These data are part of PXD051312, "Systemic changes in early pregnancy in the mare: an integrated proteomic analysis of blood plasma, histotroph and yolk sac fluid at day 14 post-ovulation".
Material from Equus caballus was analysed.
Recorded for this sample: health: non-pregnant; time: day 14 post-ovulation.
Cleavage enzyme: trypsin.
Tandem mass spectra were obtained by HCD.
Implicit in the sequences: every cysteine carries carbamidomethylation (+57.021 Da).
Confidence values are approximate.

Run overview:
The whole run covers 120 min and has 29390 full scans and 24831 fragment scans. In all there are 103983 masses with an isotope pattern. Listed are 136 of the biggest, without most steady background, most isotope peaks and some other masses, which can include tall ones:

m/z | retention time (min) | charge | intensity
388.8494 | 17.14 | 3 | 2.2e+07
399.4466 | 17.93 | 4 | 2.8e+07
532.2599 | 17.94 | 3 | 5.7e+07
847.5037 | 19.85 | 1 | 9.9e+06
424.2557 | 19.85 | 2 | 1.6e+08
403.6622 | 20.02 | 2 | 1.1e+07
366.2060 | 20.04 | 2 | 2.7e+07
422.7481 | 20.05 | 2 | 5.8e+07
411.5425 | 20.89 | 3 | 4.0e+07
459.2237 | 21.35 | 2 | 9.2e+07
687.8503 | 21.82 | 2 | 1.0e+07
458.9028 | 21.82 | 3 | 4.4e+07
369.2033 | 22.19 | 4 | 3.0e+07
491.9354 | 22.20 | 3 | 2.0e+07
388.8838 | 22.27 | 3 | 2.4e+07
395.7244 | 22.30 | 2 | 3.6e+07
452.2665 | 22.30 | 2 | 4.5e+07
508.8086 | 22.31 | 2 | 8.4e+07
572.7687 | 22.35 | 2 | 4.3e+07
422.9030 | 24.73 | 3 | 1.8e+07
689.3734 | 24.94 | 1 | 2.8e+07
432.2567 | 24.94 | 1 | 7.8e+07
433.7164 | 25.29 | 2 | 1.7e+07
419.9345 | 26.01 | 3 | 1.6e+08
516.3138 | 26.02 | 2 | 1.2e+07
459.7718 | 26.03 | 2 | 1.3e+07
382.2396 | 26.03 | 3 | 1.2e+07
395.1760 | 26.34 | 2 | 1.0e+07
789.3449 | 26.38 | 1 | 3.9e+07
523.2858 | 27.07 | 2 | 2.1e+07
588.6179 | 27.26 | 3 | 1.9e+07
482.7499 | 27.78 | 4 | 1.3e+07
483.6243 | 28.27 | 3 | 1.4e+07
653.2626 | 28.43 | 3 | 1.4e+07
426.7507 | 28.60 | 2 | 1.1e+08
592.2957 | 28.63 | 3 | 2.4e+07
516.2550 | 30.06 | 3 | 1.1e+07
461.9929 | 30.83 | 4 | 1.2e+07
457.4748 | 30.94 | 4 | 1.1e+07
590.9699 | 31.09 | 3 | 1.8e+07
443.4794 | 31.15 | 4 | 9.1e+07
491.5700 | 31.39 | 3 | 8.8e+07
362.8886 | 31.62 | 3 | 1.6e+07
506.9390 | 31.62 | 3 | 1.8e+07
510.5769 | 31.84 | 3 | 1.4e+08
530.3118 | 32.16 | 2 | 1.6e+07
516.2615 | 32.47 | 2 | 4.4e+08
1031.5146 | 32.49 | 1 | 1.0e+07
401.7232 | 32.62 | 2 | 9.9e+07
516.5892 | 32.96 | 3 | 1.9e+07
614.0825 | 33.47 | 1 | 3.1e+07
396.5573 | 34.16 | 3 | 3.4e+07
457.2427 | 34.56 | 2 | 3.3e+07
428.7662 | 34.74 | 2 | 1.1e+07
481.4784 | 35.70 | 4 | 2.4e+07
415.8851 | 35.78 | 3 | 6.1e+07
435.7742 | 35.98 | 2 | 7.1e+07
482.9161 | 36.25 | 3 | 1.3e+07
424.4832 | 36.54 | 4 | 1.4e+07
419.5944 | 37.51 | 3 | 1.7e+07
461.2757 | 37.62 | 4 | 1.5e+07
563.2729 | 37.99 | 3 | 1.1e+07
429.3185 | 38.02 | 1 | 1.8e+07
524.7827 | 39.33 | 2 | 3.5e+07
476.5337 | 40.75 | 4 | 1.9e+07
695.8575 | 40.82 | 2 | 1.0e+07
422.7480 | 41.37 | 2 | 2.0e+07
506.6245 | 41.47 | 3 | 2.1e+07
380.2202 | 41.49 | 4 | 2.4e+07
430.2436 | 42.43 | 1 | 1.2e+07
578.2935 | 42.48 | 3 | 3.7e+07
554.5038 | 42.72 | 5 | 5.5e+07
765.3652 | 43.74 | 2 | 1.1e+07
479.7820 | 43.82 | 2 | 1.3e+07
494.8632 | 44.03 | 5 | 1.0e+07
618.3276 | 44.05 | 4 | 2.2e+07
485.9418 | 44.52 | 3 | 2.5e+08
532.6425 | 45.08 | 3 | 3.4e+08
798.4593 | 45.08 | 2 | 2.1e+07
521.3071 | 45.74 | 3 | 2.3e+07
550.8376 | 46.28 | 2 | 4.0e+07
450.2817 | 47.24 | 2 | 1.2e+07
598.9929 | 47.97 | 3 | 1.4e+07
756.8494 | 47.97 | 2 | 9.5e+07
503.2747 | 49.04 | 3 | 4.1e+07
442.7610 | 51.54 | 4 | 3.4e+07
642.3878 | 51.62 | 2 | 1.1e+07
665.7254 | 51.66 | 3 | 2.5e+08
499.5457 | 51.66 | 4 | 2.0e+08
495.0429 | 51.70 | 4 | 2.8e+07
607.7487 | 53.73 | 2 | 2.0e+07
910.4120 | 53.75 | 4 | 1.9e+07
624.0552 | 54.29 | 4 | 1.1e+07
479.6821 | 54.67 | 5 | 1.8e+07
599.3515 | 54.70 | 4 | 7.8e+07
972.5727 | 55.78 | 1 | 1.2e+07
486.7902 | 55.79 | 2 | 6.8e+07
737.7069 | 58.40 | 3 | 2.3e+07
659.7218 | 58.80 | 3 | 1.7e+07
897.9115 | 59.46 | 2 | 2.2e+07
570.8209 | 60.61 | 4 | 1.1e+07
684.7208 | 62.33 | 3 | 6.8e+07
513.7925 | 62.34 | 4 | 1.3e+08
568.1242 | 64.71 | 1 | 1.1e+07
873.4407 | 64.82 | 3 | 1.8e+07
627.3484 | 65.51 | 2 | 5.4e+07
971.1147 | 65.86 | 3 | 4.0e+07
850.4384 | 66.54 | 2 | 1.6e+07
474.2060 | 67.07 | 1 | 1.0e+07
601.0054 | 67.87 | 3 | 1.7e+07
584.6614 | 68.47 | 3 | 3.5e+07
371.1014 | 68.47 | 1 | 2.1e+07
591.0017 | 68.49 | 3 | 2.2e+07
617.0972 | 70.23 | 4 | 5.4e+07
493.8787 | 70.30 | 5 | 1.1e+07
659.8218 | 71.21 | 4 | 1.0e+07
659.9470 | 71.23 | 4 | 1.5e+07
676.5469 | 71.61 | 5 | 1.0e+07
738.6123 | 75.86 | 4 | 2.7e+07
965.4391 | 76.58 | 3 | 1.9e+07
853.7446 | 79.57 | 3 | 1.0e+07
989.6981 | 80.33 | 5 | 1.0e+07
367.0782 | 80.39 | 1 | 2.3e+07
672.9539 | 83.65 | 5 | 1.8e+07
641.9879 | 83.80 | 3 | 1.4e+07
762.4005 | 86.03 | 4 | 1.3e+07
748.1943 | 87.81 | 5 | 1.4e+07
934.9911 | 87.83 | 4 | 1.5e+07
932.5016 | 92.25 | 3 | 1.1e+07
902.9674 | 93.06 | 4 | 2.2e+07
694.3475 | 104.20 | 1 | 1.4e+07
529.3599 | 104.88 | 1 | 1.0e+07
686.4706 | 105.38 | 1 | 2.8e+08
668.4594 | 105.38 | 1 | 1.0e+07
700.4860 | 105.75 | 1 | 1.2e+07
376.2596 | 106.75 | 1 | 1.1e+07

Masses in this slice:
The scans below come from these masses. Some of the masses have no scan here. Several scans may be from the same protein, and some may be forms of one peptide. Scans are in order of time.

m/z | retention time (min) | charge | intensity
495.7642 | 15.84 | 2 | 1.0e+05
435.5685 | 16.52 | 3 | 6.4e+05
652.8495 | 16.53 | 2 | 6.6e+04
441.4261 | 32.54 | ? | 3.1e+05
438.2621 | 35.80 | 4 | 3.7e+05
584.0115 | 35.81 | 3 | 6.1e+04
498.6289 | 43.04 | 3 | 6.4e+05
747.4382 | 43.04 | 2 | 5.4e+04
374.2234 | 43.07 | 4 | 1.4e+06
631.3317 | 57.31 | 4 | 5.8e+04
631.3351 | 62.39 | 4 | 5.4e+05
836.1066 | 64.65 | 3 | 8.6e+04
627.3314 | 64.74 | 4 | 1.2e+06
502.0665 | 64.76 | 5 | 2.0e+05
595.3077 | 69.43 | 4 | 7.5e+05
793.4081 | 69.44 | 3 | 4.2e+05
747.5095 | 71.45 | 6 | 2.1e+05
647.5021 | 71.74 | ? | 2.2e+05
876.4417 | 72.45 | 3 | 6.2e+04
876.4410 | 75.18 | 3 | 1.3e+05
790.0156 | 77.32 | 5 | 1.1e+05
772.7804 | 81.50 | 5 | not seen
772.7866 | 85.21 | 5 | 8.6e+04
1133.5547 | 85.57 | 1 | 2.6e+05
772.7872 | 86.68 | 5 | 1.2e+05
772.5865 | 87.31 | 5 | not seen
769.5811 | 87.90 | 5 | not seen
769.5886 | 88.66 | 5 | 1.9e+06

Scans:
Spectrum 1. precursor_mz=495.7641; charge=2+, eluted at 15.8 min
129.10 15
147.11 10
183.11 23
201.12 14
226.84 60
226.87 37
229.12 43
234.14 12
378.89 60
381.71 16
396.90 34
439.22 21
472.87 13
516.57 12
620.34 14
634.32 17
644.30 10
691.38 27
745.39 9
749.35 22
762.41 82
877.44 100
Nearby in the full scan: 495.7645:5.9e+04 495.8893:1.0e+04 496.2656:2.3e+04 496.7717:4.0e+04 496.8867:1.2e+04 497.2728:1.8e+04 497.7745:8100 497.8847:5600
Candidate: IDAATRESK
Confidence in the match: very strong, 98%
Close rivals: nothing close
Peak identities: 147.11 is y1, 234.14 is y2, 620.34 is y5, 691.38 is y6, 762.41 is y7, 381.71 is y7²⁺, 877.44 is y8, 439.22 is y8²⁺, 229.12 is b2, 129.10 is y1-H2O, 745.39 is y7-NH3, 201.12 is a2

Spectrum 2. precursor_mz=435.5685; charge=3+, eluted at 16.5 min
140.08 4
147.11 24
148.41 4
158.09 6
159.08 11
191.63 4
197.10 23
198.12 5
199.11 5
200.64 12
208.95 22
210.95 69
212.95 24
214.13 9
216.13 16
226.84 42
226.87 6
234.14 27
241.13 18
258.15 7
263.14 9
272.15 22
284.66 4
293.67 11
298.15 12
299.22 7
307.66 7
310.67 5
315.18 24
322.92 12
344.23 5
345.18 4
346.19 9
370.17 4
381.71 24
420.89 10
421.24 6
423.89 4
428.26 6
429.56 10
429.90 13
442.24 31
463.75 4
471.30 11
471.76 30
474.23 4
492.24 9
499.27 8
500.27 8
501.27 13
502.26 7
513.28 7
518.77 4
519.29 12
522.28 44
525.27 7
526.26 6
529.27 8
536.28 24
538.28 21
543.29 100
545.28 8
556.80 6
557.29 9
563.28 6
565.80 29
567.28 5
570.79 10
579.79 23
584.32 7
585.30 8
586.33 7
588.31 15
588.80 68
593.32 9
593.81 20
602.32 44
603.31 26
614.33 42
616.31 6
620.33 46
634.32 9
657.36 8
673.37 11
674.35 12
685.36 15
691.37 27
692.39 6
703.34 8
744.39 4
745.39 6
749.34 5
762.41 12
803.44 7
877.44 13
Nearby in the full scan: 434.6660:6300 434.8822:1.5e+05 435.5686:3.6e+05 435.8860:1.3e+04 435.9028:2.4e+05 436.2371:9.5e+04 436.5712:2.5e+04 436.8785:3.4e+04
Compared with scan 1, this peptide measures about 314.17 Da heavier. Recurring here: scan 1's y1, y2, y5, y6, y7, y7²⁺ and y8. Shifted by that mass: scan 1's b2 to 543.29 (b5 here).
Candidate: TGRIDAATRESK
Confidence in the match: very strong, 99%
Close rivals: nothing close
Peak identities: 147.11 is y1, 234.14 is y2, 519.29 is y4, 620.33 is y5, 310.67 is y5²⁺, 691.37 is y6, 346.19 is y6²⁺, 762.41 is y7, 381.71 is y7²⁺, 877.44 is y8, 602.32 is y11²⁺, 159.08 is b2, 315.18 is b3, 158.09 is b3²⁺, 428.26 is b4, 543.29 is b5, 272.15 is b5²⁺, 614.33 is b6, 307.66 is b6²⁺, 685.36 is b7, 471.76 is b9²⁺, 536.28 is b10²⁺, 579.79 is b11²⁺, 216.13 is y2-H2O, 345.18 is y3-H2O, 501.27 is y4-H2O, 502.26 is y4-NH3, 603.31 is y5-NH3, 673.37 is y6-H2O, 674.35 is y6-NH3, 744.39 is y7-H2O, 745.39 is y7-NH3, 593.32 is y11-H2O²⁺, 593.81 is y11-NH3²⁺, 298.15 is b3-NH3, 525.27 is b5-H2O, 526.26 is b5-NH3, 263.14 is b5-H2O²⁺, 570.79 is b11-H2O²⁺, 586.33 is a6, 657.36 is a7, 429.56 is precursor-H2O³⁺, 429.90 is precursor-NH3³⁺, 214.13 is int(GR), 258.15 is int(TR), 442.24 is int(GRID), 474.23 is int(TRES)

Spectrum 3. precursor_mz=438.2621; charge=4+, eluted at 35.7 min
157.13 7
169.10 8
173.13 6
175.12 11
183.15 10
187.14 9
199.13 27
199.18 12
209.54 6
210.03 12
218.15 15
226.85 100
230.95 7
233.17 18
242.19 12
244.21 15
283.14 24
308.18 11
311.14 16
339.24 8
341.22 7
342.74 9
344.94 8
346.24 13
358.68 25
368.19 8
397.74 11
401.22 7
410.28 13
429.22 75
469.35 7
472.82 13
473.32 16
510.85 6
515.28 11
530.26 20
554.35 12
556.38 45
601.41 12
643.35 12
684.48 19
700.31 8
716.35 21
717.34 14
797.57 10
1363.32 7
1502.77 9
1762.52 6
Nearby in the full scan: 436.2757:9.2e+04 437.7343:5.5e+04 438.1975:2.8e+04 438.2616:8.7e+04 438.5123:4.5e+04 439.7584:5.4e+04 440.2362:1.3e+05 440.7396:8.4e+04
Candidate: GAKESGLYFIKPLKAK
Confidence in the match: very strong, 99%
Close rivals: nothing close
Peak identities: 218.15 is y2, 346.24 is y3, 556.38 is y5, 684.48 is y6, 342.74 is y6²⁺, 797.57 is y7, 472.82 is y8²⁺, 554.35 is y9²⁺, 530.26 is b6, 643.35 is b7, 368.19 is b4-H2O, 339.24 is int(IKP), 410.28 is int(PLKA)

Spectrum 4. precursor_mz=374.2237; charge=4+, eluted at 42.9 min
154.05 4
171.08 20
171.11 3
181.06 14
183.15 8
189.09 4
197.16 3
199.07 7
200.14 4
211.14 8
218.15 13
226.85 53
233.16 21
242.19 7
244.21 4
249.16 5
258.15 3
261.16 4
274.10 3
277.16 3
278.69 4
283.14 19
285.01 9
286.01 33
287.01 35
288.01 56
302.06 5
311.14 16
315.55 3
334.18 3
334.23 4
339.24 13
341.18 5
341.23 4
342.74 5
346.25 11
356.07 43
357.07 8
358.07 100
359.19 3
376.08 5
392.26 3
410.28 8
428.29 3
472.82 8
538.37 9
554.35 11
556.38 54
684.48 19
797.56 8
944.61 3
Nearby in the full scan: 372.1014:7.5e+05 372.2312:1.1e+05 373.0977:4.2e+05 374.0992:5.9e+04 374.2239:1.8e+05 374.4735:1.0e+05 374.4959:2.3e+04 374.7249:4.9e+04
Relative to scan 3, the neutral mass is about 256.15 Da lighter. The peaks in common include that scan's y2, y3, y5, y6, y6²⁺, y7, y8²⁺ and y9²⁺. Shifted by that mass: that scan's b6 to 274.10 (b3 here).
Candidate: ESGLYFIKPLKAK
Confidence in the match: very strong, 99%
Close rivals: nothing close
Peak identities: 218.15 is y2, 346.25 is y3, 556.38 is y5, 278.69 is y5²⁺, 684.48 is y6, 342.74 is y6²⁺, 797.56 is y7, 472.82 is y8²⁺, 315.55 is y8³⁺, 554.35 is y9²⁺, 274.10 is b3, 200.14 is y2-H2O, 334.23 is y6-NH3²⁺, 199.07 is b2-H2O, 189.09 is a2, 258.15 is int(SGL), 334.18 is int(GLY), 339.24 is int(IKP), 410.28 is int(PLKA)

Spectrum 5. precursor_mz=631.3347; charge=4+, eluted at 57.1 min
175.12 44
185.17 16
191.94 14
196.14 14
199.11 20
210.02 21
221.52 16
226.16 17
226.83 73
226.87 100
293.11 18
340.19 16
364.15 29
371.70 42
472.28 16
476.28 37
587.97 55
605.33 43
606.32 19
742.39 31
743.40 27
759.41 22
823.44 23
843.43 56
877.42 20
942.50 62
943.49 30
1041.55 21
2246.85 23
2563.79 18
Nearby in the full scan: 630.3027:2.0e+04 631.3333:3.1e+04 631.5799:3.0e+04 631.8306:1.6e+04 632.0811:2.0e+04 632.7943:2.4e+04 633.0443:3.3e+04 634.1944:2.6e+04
Candidate: KMM(ox)EEIVKYEALVVTHESTIR
Confidence in the match: weak, 45%
Close rivals: KM(ox)MEEIVKYEALVVTHESTIR (weak, 45%)
Peak identities for the first candidate: 175.12 is y1, 476.28 is y4, 605.33 is y5, 742.39 is y6, 371.70 is y6²⁺, 843.43 is y7, 942.50 is y8, 1041.55 is y9, 759.41 is y13²⁺, 823.44 is y14²⁺, 877.42 is b7, 293.11 is int(YE), 364.15 is int(YEA)

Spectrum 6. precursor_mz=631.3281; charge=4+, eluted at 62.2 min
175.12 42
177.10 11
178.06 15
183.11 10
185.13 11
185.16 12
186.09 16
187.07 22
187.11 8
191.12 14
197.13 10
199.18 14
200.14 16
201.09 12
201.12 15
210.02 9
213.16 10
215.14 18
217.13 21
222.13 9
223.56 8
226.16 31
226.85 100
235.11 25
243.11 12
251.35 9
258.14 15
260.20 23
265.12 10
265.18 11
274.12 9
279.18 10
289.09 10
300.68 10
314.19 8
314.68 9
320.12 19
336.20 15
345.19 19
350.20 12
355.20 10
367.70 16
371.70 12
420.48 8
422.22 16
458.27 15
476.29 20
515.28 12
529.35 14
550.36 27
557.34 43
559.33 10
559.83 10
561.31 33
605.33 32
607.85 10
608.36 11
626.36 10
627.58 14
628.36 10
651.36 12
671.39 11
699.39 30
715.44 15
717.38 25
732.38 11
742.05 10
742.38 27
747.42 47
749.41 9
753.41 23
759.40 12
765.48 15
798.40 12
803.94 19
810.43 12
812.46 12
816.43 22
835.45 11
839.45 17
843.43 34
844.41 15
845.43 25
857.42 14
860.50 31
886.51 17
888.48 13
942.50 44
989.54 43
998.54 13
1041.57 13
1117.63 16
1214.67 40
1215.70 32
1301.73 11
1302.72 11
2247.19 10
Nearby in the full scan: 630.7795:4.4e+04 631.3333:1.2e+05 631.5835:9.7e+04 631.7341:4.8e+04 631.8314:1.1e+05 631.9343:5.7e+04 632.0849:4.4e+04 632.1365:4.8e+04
Candidate: KMM(ox)EEIVKYEALVVTHESTIR
Confidence in the match: weak, 55%
Close rivals: KM(ox)MEEIVKYEALVVTHESTIR (very weak, 35%)
Peak identities for the first candidate: 175.12 is y1, 476.29 is y4, 605.33 is y5, 742.38 is y6, 371.70 is y6²⁺, 843.43 is y7, 422.22 is y7²⁺, 942.50 is y8, 1041.57 is y9, 759.40 is y13²⁺, 458.27 is y4-H2O, 732.38 is b12-H2O²⁺

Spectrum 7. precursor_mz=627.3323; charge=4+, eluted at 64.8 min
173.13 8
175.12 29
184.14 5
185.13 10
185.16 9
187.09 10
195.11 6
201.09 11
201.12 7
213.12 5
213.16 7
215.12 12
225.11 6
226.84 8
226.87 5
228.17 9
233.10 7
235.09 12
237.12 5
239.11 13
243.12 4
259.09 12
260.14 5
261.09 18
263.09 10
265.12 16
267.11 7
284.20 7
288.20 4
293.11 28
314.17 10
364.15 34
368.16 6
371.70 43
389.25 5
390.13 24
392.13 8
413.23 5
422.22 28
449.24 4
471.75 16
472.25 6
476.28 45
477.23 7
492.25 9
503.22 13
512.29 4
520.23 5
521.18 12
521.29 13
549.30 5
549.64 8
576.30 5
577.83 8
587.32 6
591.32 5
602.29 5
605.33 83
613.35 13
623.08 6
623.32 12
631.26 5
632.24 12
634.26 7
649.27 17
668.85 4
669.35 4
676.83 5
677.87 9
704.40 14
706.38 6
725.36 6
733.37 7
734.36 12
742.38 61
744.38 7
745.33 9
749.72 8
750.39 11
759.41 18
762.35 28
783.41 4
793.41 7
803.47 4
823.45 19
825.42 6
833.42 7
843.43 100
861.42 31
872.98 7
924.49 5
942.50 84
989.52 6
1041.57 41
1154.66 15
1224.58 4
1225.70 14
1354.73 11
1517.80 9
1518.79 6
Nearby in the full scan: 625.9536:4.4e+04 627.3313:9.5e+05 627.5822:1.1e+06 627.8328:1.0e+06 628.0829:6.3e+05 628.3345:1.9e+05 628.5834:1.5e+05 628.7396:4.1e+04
Candidate: KMMEEIVKYEALVVTHESTIR
Confidence in the match: very strong, 99%
Close rivals: nothing close
Peak identities: 175.12 is y1, 288.20 is y2, 389.25 is y3, 476.28 is y4, 605.33 is y5, 742.38 is y6, 371.70 is y6²⁺, 843.43 is y7, 422.22 is y7²⁺, 942.50 is y8, 471.75 is y8²⁺, 1041.57 is y9, 521.29 is y9²⁺, 1154.66 is y10, 577.83 is y10²⁺, 1225.70 is y11, 613.35 is y11²⁺, 1354.73 is y12, 677.87 is y12²⁺, 1517.80 is y13, 759.41 is y13²⁺, 823.45 is y14²⁺, 549.30 is y14³⁺, 872.98 is y15²⁺, 749.72 is y19³⁺, 793.41 is y20³⁺, 260.14 is b2, 520.23 is b4, 649.27 is b5, 762.35 is b6, 861.42 is b7, 989.52 is b8, 676.83 is b11²⁺, 733.37 is b12²⁺, 587.32 is y5-H2O, 725.36 is y6-NH3, 825.42 is y7-H2O, 924.49 is y8-H2O, 750.39 is y13-H2O²⁺, 243.12 is b2-NH3, 187.09 is b3-H2O²⁺, 631.26 is b5-H2O, 632.24 is b5-NH3, 745.33 is b6-NH3, 734.36 is a6, 833.42 is a7, 623.08 is precursor-NH3⁴⁺, 173.13 is int(VT-CO), 185.13 is int(AL), 185.16 is int(IV-CO), 201.09 is int(EA), 201.12 is int(VT), 213.16 is int(IV), 228.17 is int(VK), 233.10 is int(ME-CO), 235.09 is int(MM-CO), 239.11 is int(TH), 259.09 is int(EE), 261.09 is int(ME), 263.09 is int(MM), 265.12 is int(YE-CO), 267.11 is int(HE), 284.20 is int(ALV), 293.11 is int(YE), 314.17 is int(EAL), 364.15 is int(YEA), 368.16 is int(THE), 390.13 is int(MEE), 392.13 is int(MME), 477.23 is int(YEAL), 492.25 is int(KYEA), 503.22 is int(MEEI), 521.18 is int(MMEE), 549.64 is y14³⁺+i, 623.32 is precursor-NH3⁴⁺+i

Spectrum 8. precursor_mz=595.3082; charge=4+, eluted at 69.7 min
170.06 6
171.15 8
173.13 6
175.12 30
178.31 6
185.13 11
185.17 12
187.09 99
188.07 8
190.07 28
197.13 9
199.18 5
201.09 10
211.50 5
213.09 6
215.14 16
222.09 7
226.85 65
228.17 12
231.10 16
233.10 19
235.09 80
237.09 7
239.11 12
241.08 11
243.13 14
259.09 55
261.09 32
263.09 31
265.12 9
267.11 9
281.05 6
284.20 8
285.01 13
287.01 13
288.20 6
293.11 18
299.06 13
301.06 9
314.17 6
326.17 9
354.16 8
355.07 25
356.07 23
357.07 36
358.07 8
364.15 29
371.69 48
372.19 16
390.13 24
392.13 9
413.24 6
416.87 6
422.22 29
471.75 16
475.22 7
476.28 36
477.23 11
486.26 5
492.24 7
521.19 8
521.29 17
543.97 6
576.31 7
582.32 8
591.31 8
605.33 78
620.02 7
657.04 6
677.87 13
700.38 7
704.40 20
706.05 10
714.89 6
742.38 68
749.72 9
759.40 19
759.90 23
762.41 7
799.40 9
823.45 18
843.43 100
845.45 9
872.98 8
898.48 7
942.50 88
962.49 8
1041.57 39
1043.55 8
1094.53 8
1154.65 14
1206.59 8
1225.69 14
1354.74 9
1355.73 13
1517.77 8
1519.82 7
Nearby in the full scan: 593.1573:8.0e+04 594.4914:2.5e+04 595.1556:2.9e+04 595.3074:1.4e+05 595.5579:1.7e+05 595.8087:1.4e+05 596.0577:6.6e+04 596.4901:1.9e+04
Compared with scan 7, this peptide measures about 128.10 Da lighter. Recurring here: that scan's y10, y11, y12, y12²⁺, y13²⁺, y14²⁺, y15²⁺ and y19³⁺. Moved by the same mass: that scan's b4 to 392.13 (b3 here).
Candidate: MMEEIVKYEALVVTHESTIR
Confidence in the match: very strong, 99%
Close rivals: nothing close
Peak identities: 175.12 is y1, 288.20 is y2, 476.28 is y4, 605.33 is y5, 742.38 is y6, 371.69 is y6²⁺, 843.43 is y7, 422.22 is y7²⁺, 942.50 is y8, 471.75 is y8²⁺, 1041.57 is y9, 521.29 is y9²⁺, 1154.65 is y10, 1225.69 is y11, 1354.74 is y12, 677.87 is y12²⁺, 759.40 is y13²⁺, 823.45 is y14²⁺, 872.98 is y15²⁺, 582.32 is y15³⁺, 620.02 is y16³⁺, 706.05 is y18³⁺, 749.72 is y19³⁺, 263.09 is b2, 392.13 is b3, 235.09 is a2, 185.13 is int(AL), 197.13 is int(TI-H2O), 201.09 is int(EA), 215.14 is int(TI), 228.17 is int(VK), 231.10 is int(EE-CO), 233.10 is int(ME-CO), 239.11 is int(TH), 243.13 is int(EI), 259.09 is int(EE), 261.09 is int(ME), 265.12 is int(YE-CO), 267.11 is int(HE), 284.20 is int(ALV), 293.11 is int(YE), 364.15 is int(YEA), 390.13 is int(MEE), 413.24 is int(EALV), 492.24 is int(KYEA), 759.90 is y13²⁺+i, 1355.73 is y12+i

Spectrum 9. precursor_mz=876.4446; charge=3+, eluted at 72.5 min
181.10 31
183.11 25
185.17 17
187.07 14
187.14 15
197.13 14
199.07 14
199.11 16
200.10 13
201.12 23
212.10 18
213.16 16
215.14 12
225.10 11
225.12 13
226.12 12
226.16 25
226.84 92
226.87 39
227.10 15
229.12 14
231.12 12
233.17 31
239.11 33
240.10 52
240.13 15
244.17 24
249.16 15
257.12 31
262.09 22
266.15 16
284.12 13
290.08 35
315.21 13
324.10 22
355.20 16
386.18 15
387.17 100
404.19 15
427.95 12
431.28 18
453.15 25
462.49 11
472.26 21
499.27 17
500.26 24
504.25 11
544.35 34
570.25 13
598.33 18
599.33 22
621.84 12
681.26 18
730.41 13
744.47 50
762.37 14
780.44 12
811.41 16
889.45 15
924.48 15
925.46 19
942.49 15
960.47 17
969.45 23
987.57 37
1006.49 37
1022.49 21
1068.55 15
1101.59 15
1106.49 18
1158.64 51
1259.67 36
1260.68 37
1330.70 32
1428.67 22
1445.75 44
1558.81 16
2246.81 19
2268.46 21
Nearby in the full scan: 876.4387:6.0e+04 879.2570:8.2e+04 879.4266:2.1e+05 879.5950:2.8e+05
Candidate: QQFLVYCEIDATGNGWTVLQKR as its M+1 isotope
Confidence in the match: very strong, 99%
Close rivals: nothing close
Peak identities: 431.28 is y3, 544.35 is y4, 744.47 is y6, 987.57 is y8, 1101.59 is y9, 1158.64 is y10, 1259.67 is y11, 1330.70 is y12, 1445.75 is y13, 1558.81 is y14, 257.12 is b2, 404.19 is b3, 621.84 is y11-NH3²⁺, 239.11 is b2-H2O, 240.10 is b2-NH3, 386.18 is b3-H2O, 387.17 is b3-NH3, 499.27 is b4-H2O, 500.26 is b4-NH3, 598.33 is b5-H2O, 599.33 is b5-NH3, 762.37 is b6-NH3, 1260.68 is y11+i

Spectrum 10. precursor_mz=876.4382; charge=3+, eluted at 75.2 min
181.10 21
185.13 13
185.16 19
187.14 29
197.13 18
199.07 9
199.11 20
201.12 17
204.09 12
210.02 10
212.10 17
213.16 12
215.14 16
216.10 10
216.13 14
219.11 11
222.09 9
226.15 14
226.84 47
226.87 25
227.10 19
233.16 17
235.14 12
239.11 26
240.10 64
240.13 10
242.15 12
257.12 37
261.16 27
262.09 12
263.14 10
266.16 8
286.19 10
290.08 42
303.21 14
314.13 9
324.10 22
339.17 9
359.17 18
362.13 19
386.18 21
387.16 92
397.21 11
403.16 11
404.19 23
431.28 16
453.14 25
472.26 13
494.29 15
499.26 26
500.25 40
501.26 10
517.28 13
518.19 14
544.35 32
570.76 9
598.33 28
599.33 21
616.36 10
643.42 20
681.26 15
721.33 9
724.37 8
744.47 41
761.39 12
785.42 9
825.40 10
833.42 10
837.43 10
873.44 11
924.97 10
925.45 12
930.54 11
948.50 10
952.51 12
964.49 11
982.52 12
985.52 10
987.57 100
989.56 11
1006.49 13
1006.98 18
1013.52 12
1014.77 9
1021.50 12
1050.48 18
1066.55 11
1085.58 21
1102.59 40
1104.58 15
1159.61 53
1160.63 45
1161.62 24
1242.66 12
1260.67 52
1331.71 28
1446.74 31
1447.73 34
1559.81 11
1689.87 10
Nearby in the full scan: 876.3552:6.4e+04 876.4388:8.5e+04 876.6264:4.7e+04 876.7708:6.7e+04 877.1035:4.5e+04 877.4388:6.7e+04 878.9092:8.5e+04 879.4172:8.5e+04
Candidate: QQFLVYCEIDATGN(deam)GWTVLQKR
Confidence in the match: very strong, 99%
Close rivals: nothing close
Peak identities: 303.21 is y2, 431.28 is y3, 544.35 is y4, 643.42 is y5, 744.47 is y6, 930.54 is y7, 987.57 is y8, 494.29 is y8²⁺, 1102.59 is y9, 1159.61 is y10, 1260.67 is y11, 1331.71 is y12, 1446.74 is y13, 1559.81 is y14, 1006.49 is y17²⁺, 257.12 is b2, 404.19 is b3, 517.28 is b4, 616.36 is b5, 286.19 is y2-NH3, 1085.58 is y9-NH3, 1242.66 is y11-H2O, 239.11 is b2-H2O, 240.10 is b2-NH3, 386.18 is b3-H2O, 387.16 is b3-NH3, 499.26 is b4-H2O, 500.25 is b4-NH3, 598.33 is b5-H2O, 599.33 is b5-NH3, 761.39 is b6-H2O, 1050.48 is b8-H2O, 185.16 is int(LV-CO), 201.12 is int(TV), 213.16 is int(LV), 233.16 is int(FL-CO), 235.14 is int(VY-CO), 242.15 is int(LQ), 261.16 is int(FL), 262.09 is int(CE-CO), 263.14 is int(VY), 290.08 is int(CE), 324.10 is int(YC), 403.16 is int(CEI), 453.14 is int(YCE), 518.19 is int(CEID), 1447.73 is y13+i

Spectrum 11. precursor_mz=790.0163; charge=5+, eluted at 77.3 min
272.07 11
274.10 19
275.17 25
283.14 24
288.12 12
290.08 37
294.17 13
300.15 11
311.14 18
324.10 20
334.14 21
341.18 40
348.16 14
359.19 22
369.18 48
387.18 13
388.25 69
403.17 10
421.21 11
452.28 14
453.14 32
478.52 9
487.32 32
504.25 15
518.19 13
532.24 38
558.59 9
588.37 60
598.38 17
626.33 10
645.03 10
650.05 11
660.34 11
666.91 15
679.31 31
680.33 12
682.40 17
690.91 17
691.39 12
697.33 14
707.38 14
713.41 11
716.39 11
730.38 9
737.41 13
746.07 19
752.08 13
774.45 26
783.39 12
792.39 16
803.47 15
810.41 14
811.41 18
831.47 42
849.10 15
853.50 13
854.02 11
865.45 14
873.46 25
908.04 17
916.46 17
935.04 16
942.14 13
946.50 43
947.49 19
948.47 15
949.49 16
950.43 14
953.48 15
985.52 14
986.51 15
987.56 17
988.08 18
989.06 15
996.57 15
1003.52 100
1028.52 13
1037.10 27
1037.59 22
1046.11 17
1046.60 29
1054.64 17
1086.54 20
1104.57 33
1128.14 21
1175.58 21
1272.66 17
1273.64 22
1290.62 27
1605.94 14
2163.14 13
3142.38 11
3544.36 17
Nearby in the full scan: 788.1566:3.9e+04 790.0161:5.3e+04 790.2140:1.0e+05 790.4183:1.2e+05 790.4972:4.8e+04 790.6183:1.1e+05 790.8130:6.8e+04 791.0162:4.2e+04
Candidate: ESGLYFIKPLKAKQQFLVYCEIDATGN(deam)GWTVLQK
Confidence in the match: very strong, 99%
Close rivals: nothing close
Peak identities: 275.17 is y2, 388.25 is y3, 487.32 is y4, 588.37 is y5, 774.45 is y6, 831.47 is y7, 946.50 is y8, 1003.52 is y9, 1104.57 is y10, 1290.62 is y12, 274.10 is b3, 387.18 is b4, 697.33 is b6, 810.41 is b7, 996.57 is b17²⁺, 1046.11 is b18²⁺, 752.08 is b19³⁺, 985.52 is y9-H2O, 986.51 is y9-NH3, 1086.54 is y10-H2O, 369.18 is b4-H2O, 532.24 is b5-H2O, 679.31 is b6-H2O, 792.39 is b7-H2O, 987.56 is b17-H2O²⁺, 1037.10 is b18-H2O²⁺, 1037.59 is b18-NH3²⁺, 359.19 is a4, 272.07 is int(CE-H2O), 283.14 is int(YF-CO), 290.08 is int(CE), 300.15 is int(IDA), 311.14 is int(YF), 324.10 is int(YC), 453.14 is int(YCE), 518.19 is int(CEID)

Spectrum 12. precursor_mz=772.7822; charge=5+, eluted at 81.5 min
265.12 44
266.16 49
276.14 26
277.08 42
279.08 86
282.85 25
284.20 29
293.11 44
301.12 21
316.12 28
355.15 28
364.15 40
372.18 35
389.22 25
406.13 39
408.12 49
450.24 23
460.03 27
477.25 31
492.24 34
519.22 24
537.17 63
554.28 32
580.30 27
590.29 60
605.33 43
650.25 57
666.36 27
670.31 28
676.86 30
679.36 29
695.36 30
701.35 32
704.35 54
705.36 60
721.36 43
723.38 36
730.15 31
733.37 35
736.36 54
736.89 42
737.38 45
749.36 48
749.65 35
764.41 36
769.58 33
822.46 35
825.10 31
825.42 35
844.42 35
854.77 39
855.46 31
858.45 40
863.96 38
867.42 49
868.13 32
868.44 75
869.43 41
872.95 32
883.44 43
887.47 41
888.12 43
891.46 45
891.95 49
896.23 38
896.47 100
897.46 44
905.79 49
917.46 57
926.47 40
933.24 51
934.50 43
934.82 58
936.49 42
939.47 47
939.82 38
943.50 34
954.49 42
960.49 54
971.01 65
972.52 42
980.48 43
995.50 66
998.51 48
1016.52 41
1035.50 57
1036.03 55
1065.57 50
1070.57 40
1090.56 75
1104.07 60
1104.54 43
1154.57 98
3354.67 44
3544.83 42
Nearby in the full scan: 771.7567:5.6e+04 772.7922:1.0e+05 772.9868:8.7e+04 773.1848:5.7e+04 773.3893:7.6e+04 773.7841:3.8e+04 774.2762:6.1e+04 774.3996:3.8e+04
Candidate: M(ox)MEEIVKYEALVVTHESTIRFLQ(deam)DIYNSNNQK
Confidence in the match: very weak, 30%
Close rivals: M(ox)MEEIVKYEALVVTHESTIRFLQDIYNSNNQK as its M+1 isotope (very weak, 30%); MM(ox)EEIVKYEALVVTHESTIRFLQ(deam)DIYNSNNQK (very weak, 10%)
Peak identities for the first candidate: 389.22 is y3, 590.29 is y5, 704.35 is y6, 980.48 is y8, 1036.03 is y17²⁺, 1104.54 is y18²⁺, 279.08 is b2, 408.12 is b3, 537.17 is b4, 650.25 is b5, 998.51 is b25³⁺, 868.44 is y14-H2O²⁺

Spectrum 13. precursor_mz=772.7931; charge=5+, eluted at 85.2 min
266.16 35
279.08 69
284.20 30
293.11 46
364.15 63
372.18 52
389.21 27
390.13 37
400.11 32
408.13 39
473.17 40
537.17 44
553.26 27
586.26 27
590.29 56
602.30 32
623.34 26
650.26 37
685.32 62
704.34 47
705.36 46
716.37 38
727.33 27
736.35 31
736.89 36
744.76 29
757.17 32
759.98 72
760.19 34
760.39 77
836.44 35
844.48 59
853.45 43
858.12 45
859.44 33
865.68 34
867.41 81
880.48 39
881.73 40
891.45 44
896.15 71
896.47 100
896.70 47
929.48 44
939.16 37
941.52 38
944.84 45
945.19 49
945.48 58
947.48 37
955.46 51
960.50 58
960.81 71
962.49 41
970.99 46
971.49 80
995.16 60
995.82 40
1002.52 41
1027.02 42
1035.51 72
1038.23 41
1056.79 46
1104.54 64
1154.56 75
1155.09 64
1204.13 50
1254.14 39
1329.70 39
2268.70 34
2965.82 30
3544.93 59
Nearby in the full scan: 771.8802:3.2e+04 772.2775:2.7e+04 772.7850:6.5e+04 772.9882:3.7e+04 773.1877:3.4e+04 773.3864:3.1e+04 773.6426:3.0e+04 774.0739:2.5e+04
Candidate: M(ox)MEEIVKYEALVVTHESTIRFLQDIYNSNNQK as its M+1 isotope
Confidence in the match: moderate, 70%
Close rivals: MM(ox)EEIVKYEALVVTHESTIRFLQDIYNSNNQK as its M+1 isotope (very weak, 15%)
Peak identities for the first candidate: 389.21 is y3, 590.29 is y5, 704.34 is y6, 867.41 is y7, 970.99 is y16²⁺, 1035.51 is y17²⁺, 1154.56 is y19²⁺, 279.08 is b2, 408.13 is b3, 537.17 is b4, 650.26 is b5, 960.50 is b24³⁺, 962.49 is y16-NH3²⁺, 1027.02 is y17-NH3²⁺, 473.17 is b4-CH4SO, 685.32 is b6-CH4SO, 284.20 is int(ALV), 372.18 is int(EEI), 390.13 is int(MEE), 971.49 is y16²⁺+i

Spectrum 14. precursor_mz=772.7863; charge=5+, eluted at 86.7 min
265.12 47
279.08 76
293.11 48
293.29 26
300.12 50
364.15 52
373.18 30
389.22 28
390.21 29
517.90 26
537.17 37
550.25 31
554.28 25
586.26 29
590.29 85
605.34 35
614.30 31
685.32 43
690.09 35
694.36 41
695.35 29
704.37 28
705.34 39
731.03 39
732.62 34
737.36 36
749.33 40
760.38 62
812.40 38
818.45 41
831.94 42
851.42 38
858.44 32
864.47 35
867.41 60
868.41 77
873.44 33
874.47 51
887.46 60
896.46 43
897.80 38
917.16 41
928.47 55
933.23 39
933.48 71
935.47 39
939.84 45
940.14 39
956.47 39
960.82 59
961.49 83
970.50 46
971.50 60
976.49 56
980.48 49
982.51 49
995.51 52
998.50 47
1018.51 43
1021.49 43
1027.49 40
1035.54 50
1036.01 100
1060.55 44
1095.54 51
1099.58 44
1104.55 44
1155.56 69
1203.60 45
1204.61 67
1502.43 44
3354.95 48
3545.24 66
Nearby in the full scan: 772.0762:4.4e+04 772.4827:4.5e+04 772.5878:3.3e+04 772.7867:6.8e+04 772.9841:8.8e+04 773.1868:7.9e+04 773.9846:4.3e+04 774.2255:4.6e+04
Candidate: M(ox)MEEIVKYEALVVTHESTIRFLQ(deam)DIYNSNNQK
Confidence in the match: weak, 55%
Close rivals: MM(ox)EEIVKYEALVVTHESTIRFLQ(deam)DIYNSNNQK (very weak, 20%)
Peak identities for the first candidate: 389.22 is y3, 590.29 is y5, 867.41 is y7, 980.48 is y8, 971.50 is y16²⁺, 1036.01 is y17²⁺, 1104.55 is y18²⁺, 1204.61 is y20²⁺, 897.80 is y23³⁺, 279.08 is b2, 537.17 is b4, 749.33 is b6, 960.82 is b24³⁺, 998.50 is b25³⁺, 812.40 is y13-NH3²⁺, 1027.49 is y17-NH3²⁺, 1095.54 is y18-H2O²⁺, 586.26 is b5-CH4SO, 976.49 is b8-CH4SO, 364.15 is int(YEA), 390.21 is int(FLQ(deam))

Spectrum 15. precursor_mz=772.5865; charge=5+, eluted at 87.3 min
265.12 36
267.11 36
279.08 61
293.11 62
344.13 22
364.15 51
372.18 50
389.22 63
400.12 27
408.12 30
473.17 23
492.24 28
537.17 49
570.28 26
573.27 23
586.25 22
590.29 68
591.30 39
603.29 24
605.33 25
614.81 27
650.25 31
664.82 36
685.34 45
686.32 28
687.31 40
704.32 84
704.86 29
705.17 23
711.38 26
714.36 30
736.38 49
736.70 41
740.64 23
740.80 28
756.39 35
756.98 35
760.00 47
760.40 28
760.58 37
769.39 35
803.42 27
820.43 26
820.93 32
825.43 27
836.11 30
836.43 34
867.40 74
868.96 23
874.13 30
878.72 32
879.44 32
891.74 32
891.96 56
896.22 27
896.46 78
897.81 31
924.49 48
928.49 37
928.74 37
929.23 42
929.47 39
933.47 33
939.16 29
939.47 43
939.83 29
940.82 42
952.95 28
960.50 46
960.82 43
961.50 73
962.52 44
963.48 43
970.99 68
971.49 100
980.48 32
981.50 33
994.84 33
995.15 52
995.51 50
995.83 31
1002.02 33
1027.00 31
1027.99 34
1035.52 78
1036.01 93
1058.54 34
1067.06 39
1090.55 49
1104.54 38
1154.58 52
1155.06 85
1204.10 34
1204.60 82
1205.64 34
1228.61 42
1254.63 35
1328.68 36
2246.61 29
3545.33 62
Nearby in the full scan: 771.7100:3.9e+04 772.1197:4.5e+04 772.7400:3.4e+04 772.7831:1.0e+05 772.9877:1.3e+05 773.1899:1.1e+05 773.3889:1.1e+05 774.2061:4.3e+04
Candidate: M(ox)MEEIVKYEALVVTHESTIRFLQDIYNSNNQK
Confidence in the match: weak, 55%
Close rivals: MM(ox)EEIVKYEALVVTHESTIRFLQDIYNSNNQK (weak, 45%)
Peak identities for the first candidate: 389.22 is y3, 590.29 is y5, 704.32 is y6, 867.40 is y7, 980.48 is y8, 820.43 is y13²⁺, 970.99 is y16²⁺, 1035.52 is y17²⁺, 736.38 is y18³⁺, 1154.58 is y19²⁺, 1204.10 is y20²⁺, 836.11 is y21³⁺, 994.84 is y25³⁺, 279.08 is b2, 408.12 is b3, 537.17 is b4, 650.25 is b5, 879.44 is b22³⁺, 960.50 is b24³⁺, 1090.55 is b27³⁺, 573.27 is y5-NH3, 686.32 is y6-H2O, 687.31 is y6-NH3, 603.29 is y10-H2O²⁺, 1027.00 is y17-NH3²⁺, 344.13 is b3-CH4SO, 473.17 is b4-CH4SO, 364.15 is int(YEA), 372.18 is int(EEI), 820.93 is y13²⁺+i, 971.49 is y16²⁺+i, 1204.60 is y20²⁺+i

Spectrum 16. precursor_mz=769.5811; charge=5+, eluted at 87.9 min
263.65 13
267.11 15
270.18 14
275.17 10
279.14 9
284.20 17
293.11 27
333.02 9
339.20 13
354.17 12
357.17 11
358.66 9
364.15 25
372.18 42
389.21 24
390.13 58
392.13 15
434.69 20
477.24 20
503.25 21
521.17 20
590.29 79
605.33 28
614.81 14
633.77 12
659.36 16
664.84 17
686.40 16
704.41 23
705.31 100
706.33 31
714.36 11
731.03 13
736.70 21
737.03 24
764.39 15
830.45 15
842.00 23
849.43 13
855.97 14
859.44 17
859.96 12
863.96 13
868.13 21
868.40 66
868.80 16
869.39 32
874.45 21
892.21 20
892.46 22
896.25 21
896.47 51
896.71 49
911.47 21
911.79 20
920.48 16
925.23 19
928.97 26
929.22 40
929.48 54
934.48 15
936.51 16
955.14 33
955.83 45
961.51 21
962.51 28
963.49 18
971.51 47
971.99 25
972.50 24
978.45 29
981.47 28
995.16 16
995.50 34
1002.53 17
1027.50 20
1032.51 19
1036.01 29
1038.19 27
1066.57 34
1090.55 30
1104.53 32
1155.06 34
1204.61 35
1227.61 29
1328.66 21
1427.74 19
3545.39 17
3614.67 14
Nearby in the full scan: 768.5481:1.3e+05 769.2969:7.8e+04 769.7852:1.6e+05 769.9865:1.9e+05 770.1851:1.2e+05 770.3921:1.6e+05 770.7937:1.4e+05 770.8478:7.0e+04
Relative to scan 8, the neutral mass is about 1465.67 Da heavier. Recurring here: that scan's b3. Shifted by that mass, divided by the ion's charge: scan 8's y6²⁺ to 1104.53 (y18²⁺ here), y7²⁺ to 1155.06 (y19²⁺ here), y8²⁺ to 1204.61 (y20²⁺ here).
Candidate: MMEEIVKYEALVVTHESTIRFLQDIYN(deam)SNNQK
Confidence in the match: strong, 90%
Close rivals: nothing close
Peak identities: 275.17 is y2, 389.21 is y3, 503.25 is y4, 590.29 is y5, 705.31 is y6, 434.69 is y7²⁺, 981.47 is y8, 1036.01 is y17²⁺, 1104.53 is y18²⁺, 736.70 is y18³⁺, 1155.06 is y19²⁺, 1204.61 is y20²⁺, 995.16 is y25³⁺, 392.13 is b3, 521.17 is b4, 995.50 is b17²⁺, 955.14 is b24³⁺, 1027.50 is y17-NH3²⁺, 284.20 is int(ALV), 364.15 is int(YEA), 390.13 is int(MEE), 477.24 is int(YEAL)

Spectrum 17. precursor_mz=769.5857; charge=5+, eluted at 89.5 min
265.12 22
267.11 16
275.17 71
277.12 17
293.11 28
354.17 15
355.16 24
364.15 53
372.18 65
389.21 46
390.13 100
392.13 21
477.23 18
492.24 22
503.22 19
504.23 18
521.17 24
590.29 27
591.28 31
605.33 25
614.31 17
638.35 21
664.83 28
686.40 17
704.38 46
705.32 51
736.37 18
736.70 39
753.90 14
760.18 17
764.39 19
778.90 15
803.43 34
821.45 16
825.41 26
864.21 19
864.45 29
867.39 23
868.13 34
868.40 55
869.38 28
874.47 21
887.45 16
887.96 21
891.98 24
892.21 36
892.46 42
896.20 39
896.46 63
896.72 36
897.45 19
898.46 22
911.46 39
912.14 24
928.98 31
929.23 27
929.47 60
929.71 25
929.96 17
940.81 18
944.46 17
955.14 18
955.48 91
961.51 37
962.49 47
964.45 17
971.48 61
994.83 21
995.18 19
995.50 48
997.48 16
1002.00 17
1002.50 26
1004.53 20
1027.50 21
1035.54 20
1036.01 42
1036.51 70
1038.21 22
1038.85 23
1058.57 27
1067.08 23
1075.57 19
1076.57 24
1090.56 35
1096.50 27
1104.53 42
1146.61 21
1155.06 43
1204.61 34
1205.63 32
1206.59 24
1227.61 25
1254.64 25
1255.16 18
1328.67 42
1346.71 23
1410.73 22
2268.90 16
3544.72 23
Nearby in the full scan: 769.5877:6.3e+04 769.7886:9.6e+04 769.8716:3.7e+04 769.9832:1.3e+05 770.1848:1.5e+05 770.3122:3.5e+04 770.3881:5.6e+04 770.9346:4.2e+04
The same precursor as scan 16, but 2 min later. A modification may sit on another residue here, which would move the fragments between the two sites. Recurring here: scan 16's y2, y3, y6, y17²⁺, y18²⁺, y18³⁺, y19²⁺ and y20²⁺.
Candidate: MMEEIVKYEALVVTHESTIRFLQDIYNSN(deam)NQK
Confidence in the match: moderate, 65%
Close rivals: MMEEIVKYEALVVTHESTIRFLQDIYNSNN(deam)QK (very weak, 20%); MMEEIVKYEALVVTHESTIRFLQDIYN(deam)SNNQK (very weak, 10%)
Peak identities for the first candidate: 275.17 is y2, 389.21 is y3, 504.23 is y4, 591.28 is y5, 705.32 is y6, 868.40 is y7, 1096.50 is y9, 971.48 is y16²⁺, 1036.01 is y17²⁺, 1104.53 is y18²⁺, 736.70 is y18³⁺, 1155.06 is y19²⁺, 1204.61 is y20²⁺, 1410.73 is y24²⁺, 940.81 is y24³⁺, 995.18 is y25³⁺, 392.13 is b3, 521.17 is b4, 887.45 is b15²⁺, 995.50 is b17²⁺, 955.14 is b24³⁺, 964.45 is y8-NH3, 962.49 is y16-H2O²⁺, 1027.50 is y17-NH3²⁺, 354.17 is int(EEI-H2O), 364.15 is int(YEA), 372.18 is int(EEI), 390.13 is int(MEE), 492.24 is int(KYEA), 503.22 is int(MEEI), 887.96 is b15²⁺+i, 1036.51 is y17²⁺+i

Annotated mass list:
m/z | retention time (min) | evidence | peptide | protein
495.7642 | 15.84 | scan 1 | IDAATRESK | FGG
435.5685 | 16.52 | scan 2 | TGRIDAATRESK | FGG
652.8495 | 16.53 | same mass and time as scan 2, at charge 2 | TGRIDAATRESK | FGG
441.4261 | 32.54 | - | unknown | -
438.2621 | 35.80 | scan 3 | GAKESGLYFIKPLKAK | FGG
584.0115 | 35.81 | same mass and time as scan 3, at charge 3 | GAKESGLYFIKPLKAK | FGG
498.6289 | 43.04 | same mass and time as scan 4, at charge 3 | ESGLYFIKPLKAK | FGG
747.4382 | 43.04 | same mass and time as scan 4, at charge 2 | ESGLYFIKPLKAK | FGG
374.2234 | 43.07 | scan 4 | ESGLYFIKPLKAK | FGG
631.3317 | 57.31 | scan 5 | KMM(ox)EEIVKYEALVVTHESTIR (site uncertain) | FGG
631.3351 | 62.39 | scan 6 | KMM(ox)EEIVKYEALVVTHESTIR (site uncertain) | FGG
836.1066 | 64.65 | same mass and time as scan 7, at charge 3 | KMMEEIVKYEALVVTHESTIR | FGG
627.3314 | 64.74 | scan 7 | KMMEEIVKYEALVVTHESTIR | FGG
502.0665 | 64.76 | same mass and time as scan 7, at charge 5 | KMMEEIVKYEALVVTHESTIR | FGG
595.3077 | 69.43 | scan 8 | MMEEIVKYEALVVTHESTIR | FGG
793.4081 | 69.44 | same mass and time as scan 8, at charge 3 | MMEEIVKYEALVVTHESTIR | FGG
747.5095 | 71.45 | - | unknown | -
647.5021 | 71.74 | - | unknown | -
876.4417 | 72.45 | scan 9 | QQFLVYCEIDATGNGWTVLQKR as its M+1 isotope | FGG
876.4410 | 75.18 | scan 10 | QQFLVYCEIDATGN(deam)GWTVLQKR | FGG
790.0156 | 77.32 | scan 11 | ESGLYFIKPLKAKQQFLVYCEIDATGN(deam)GWTVLQK | FGG
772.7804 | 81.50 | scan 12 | M(ox)MEEIVKYEALVVTHESTIRFLQ(deam)DIYNSNNQK (only a guess) | FGG, if the peptide is right
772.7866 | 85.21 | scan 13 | M(ox)MEEIVKYEALVVTHESTIRFLQDIYNSNNQK as its M+1 isotope (site uncertain) | FGG
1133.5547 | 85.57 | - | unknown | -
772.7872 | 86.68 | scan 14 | M(ox)MEEIVKYEALVVTHESTIRFLQ(deam)DIYNSNNQK (uncertain) | FGG, if the peptide is right
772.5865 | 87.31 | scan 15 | M(ox)MEEIVKYEALVVTHESTIRFLQDIYNSNNQK (site uncertain) | FGG
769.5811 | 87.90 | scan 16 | MMEEIVKYEALVVTHESTIRFLQDIYN(deam)SNNQK | FGG
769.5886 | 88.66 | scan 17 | MMEEIVKYEALVVTHESTIRFLQDIYNSN(deam)NQK (site uncertain) | FGG

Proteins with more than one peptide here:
- Scans 1, 2, 3, 4, 5, 6, 7, 8, 9, 10, 11, 13, 15, 16 and 17: 9 peptides of Fibrinogen gamma chain (FGG, F6W2Y1). These scans cover residues 102-146 and 193-230 of its 444 residues. Scans 12 and 14 may belong here too.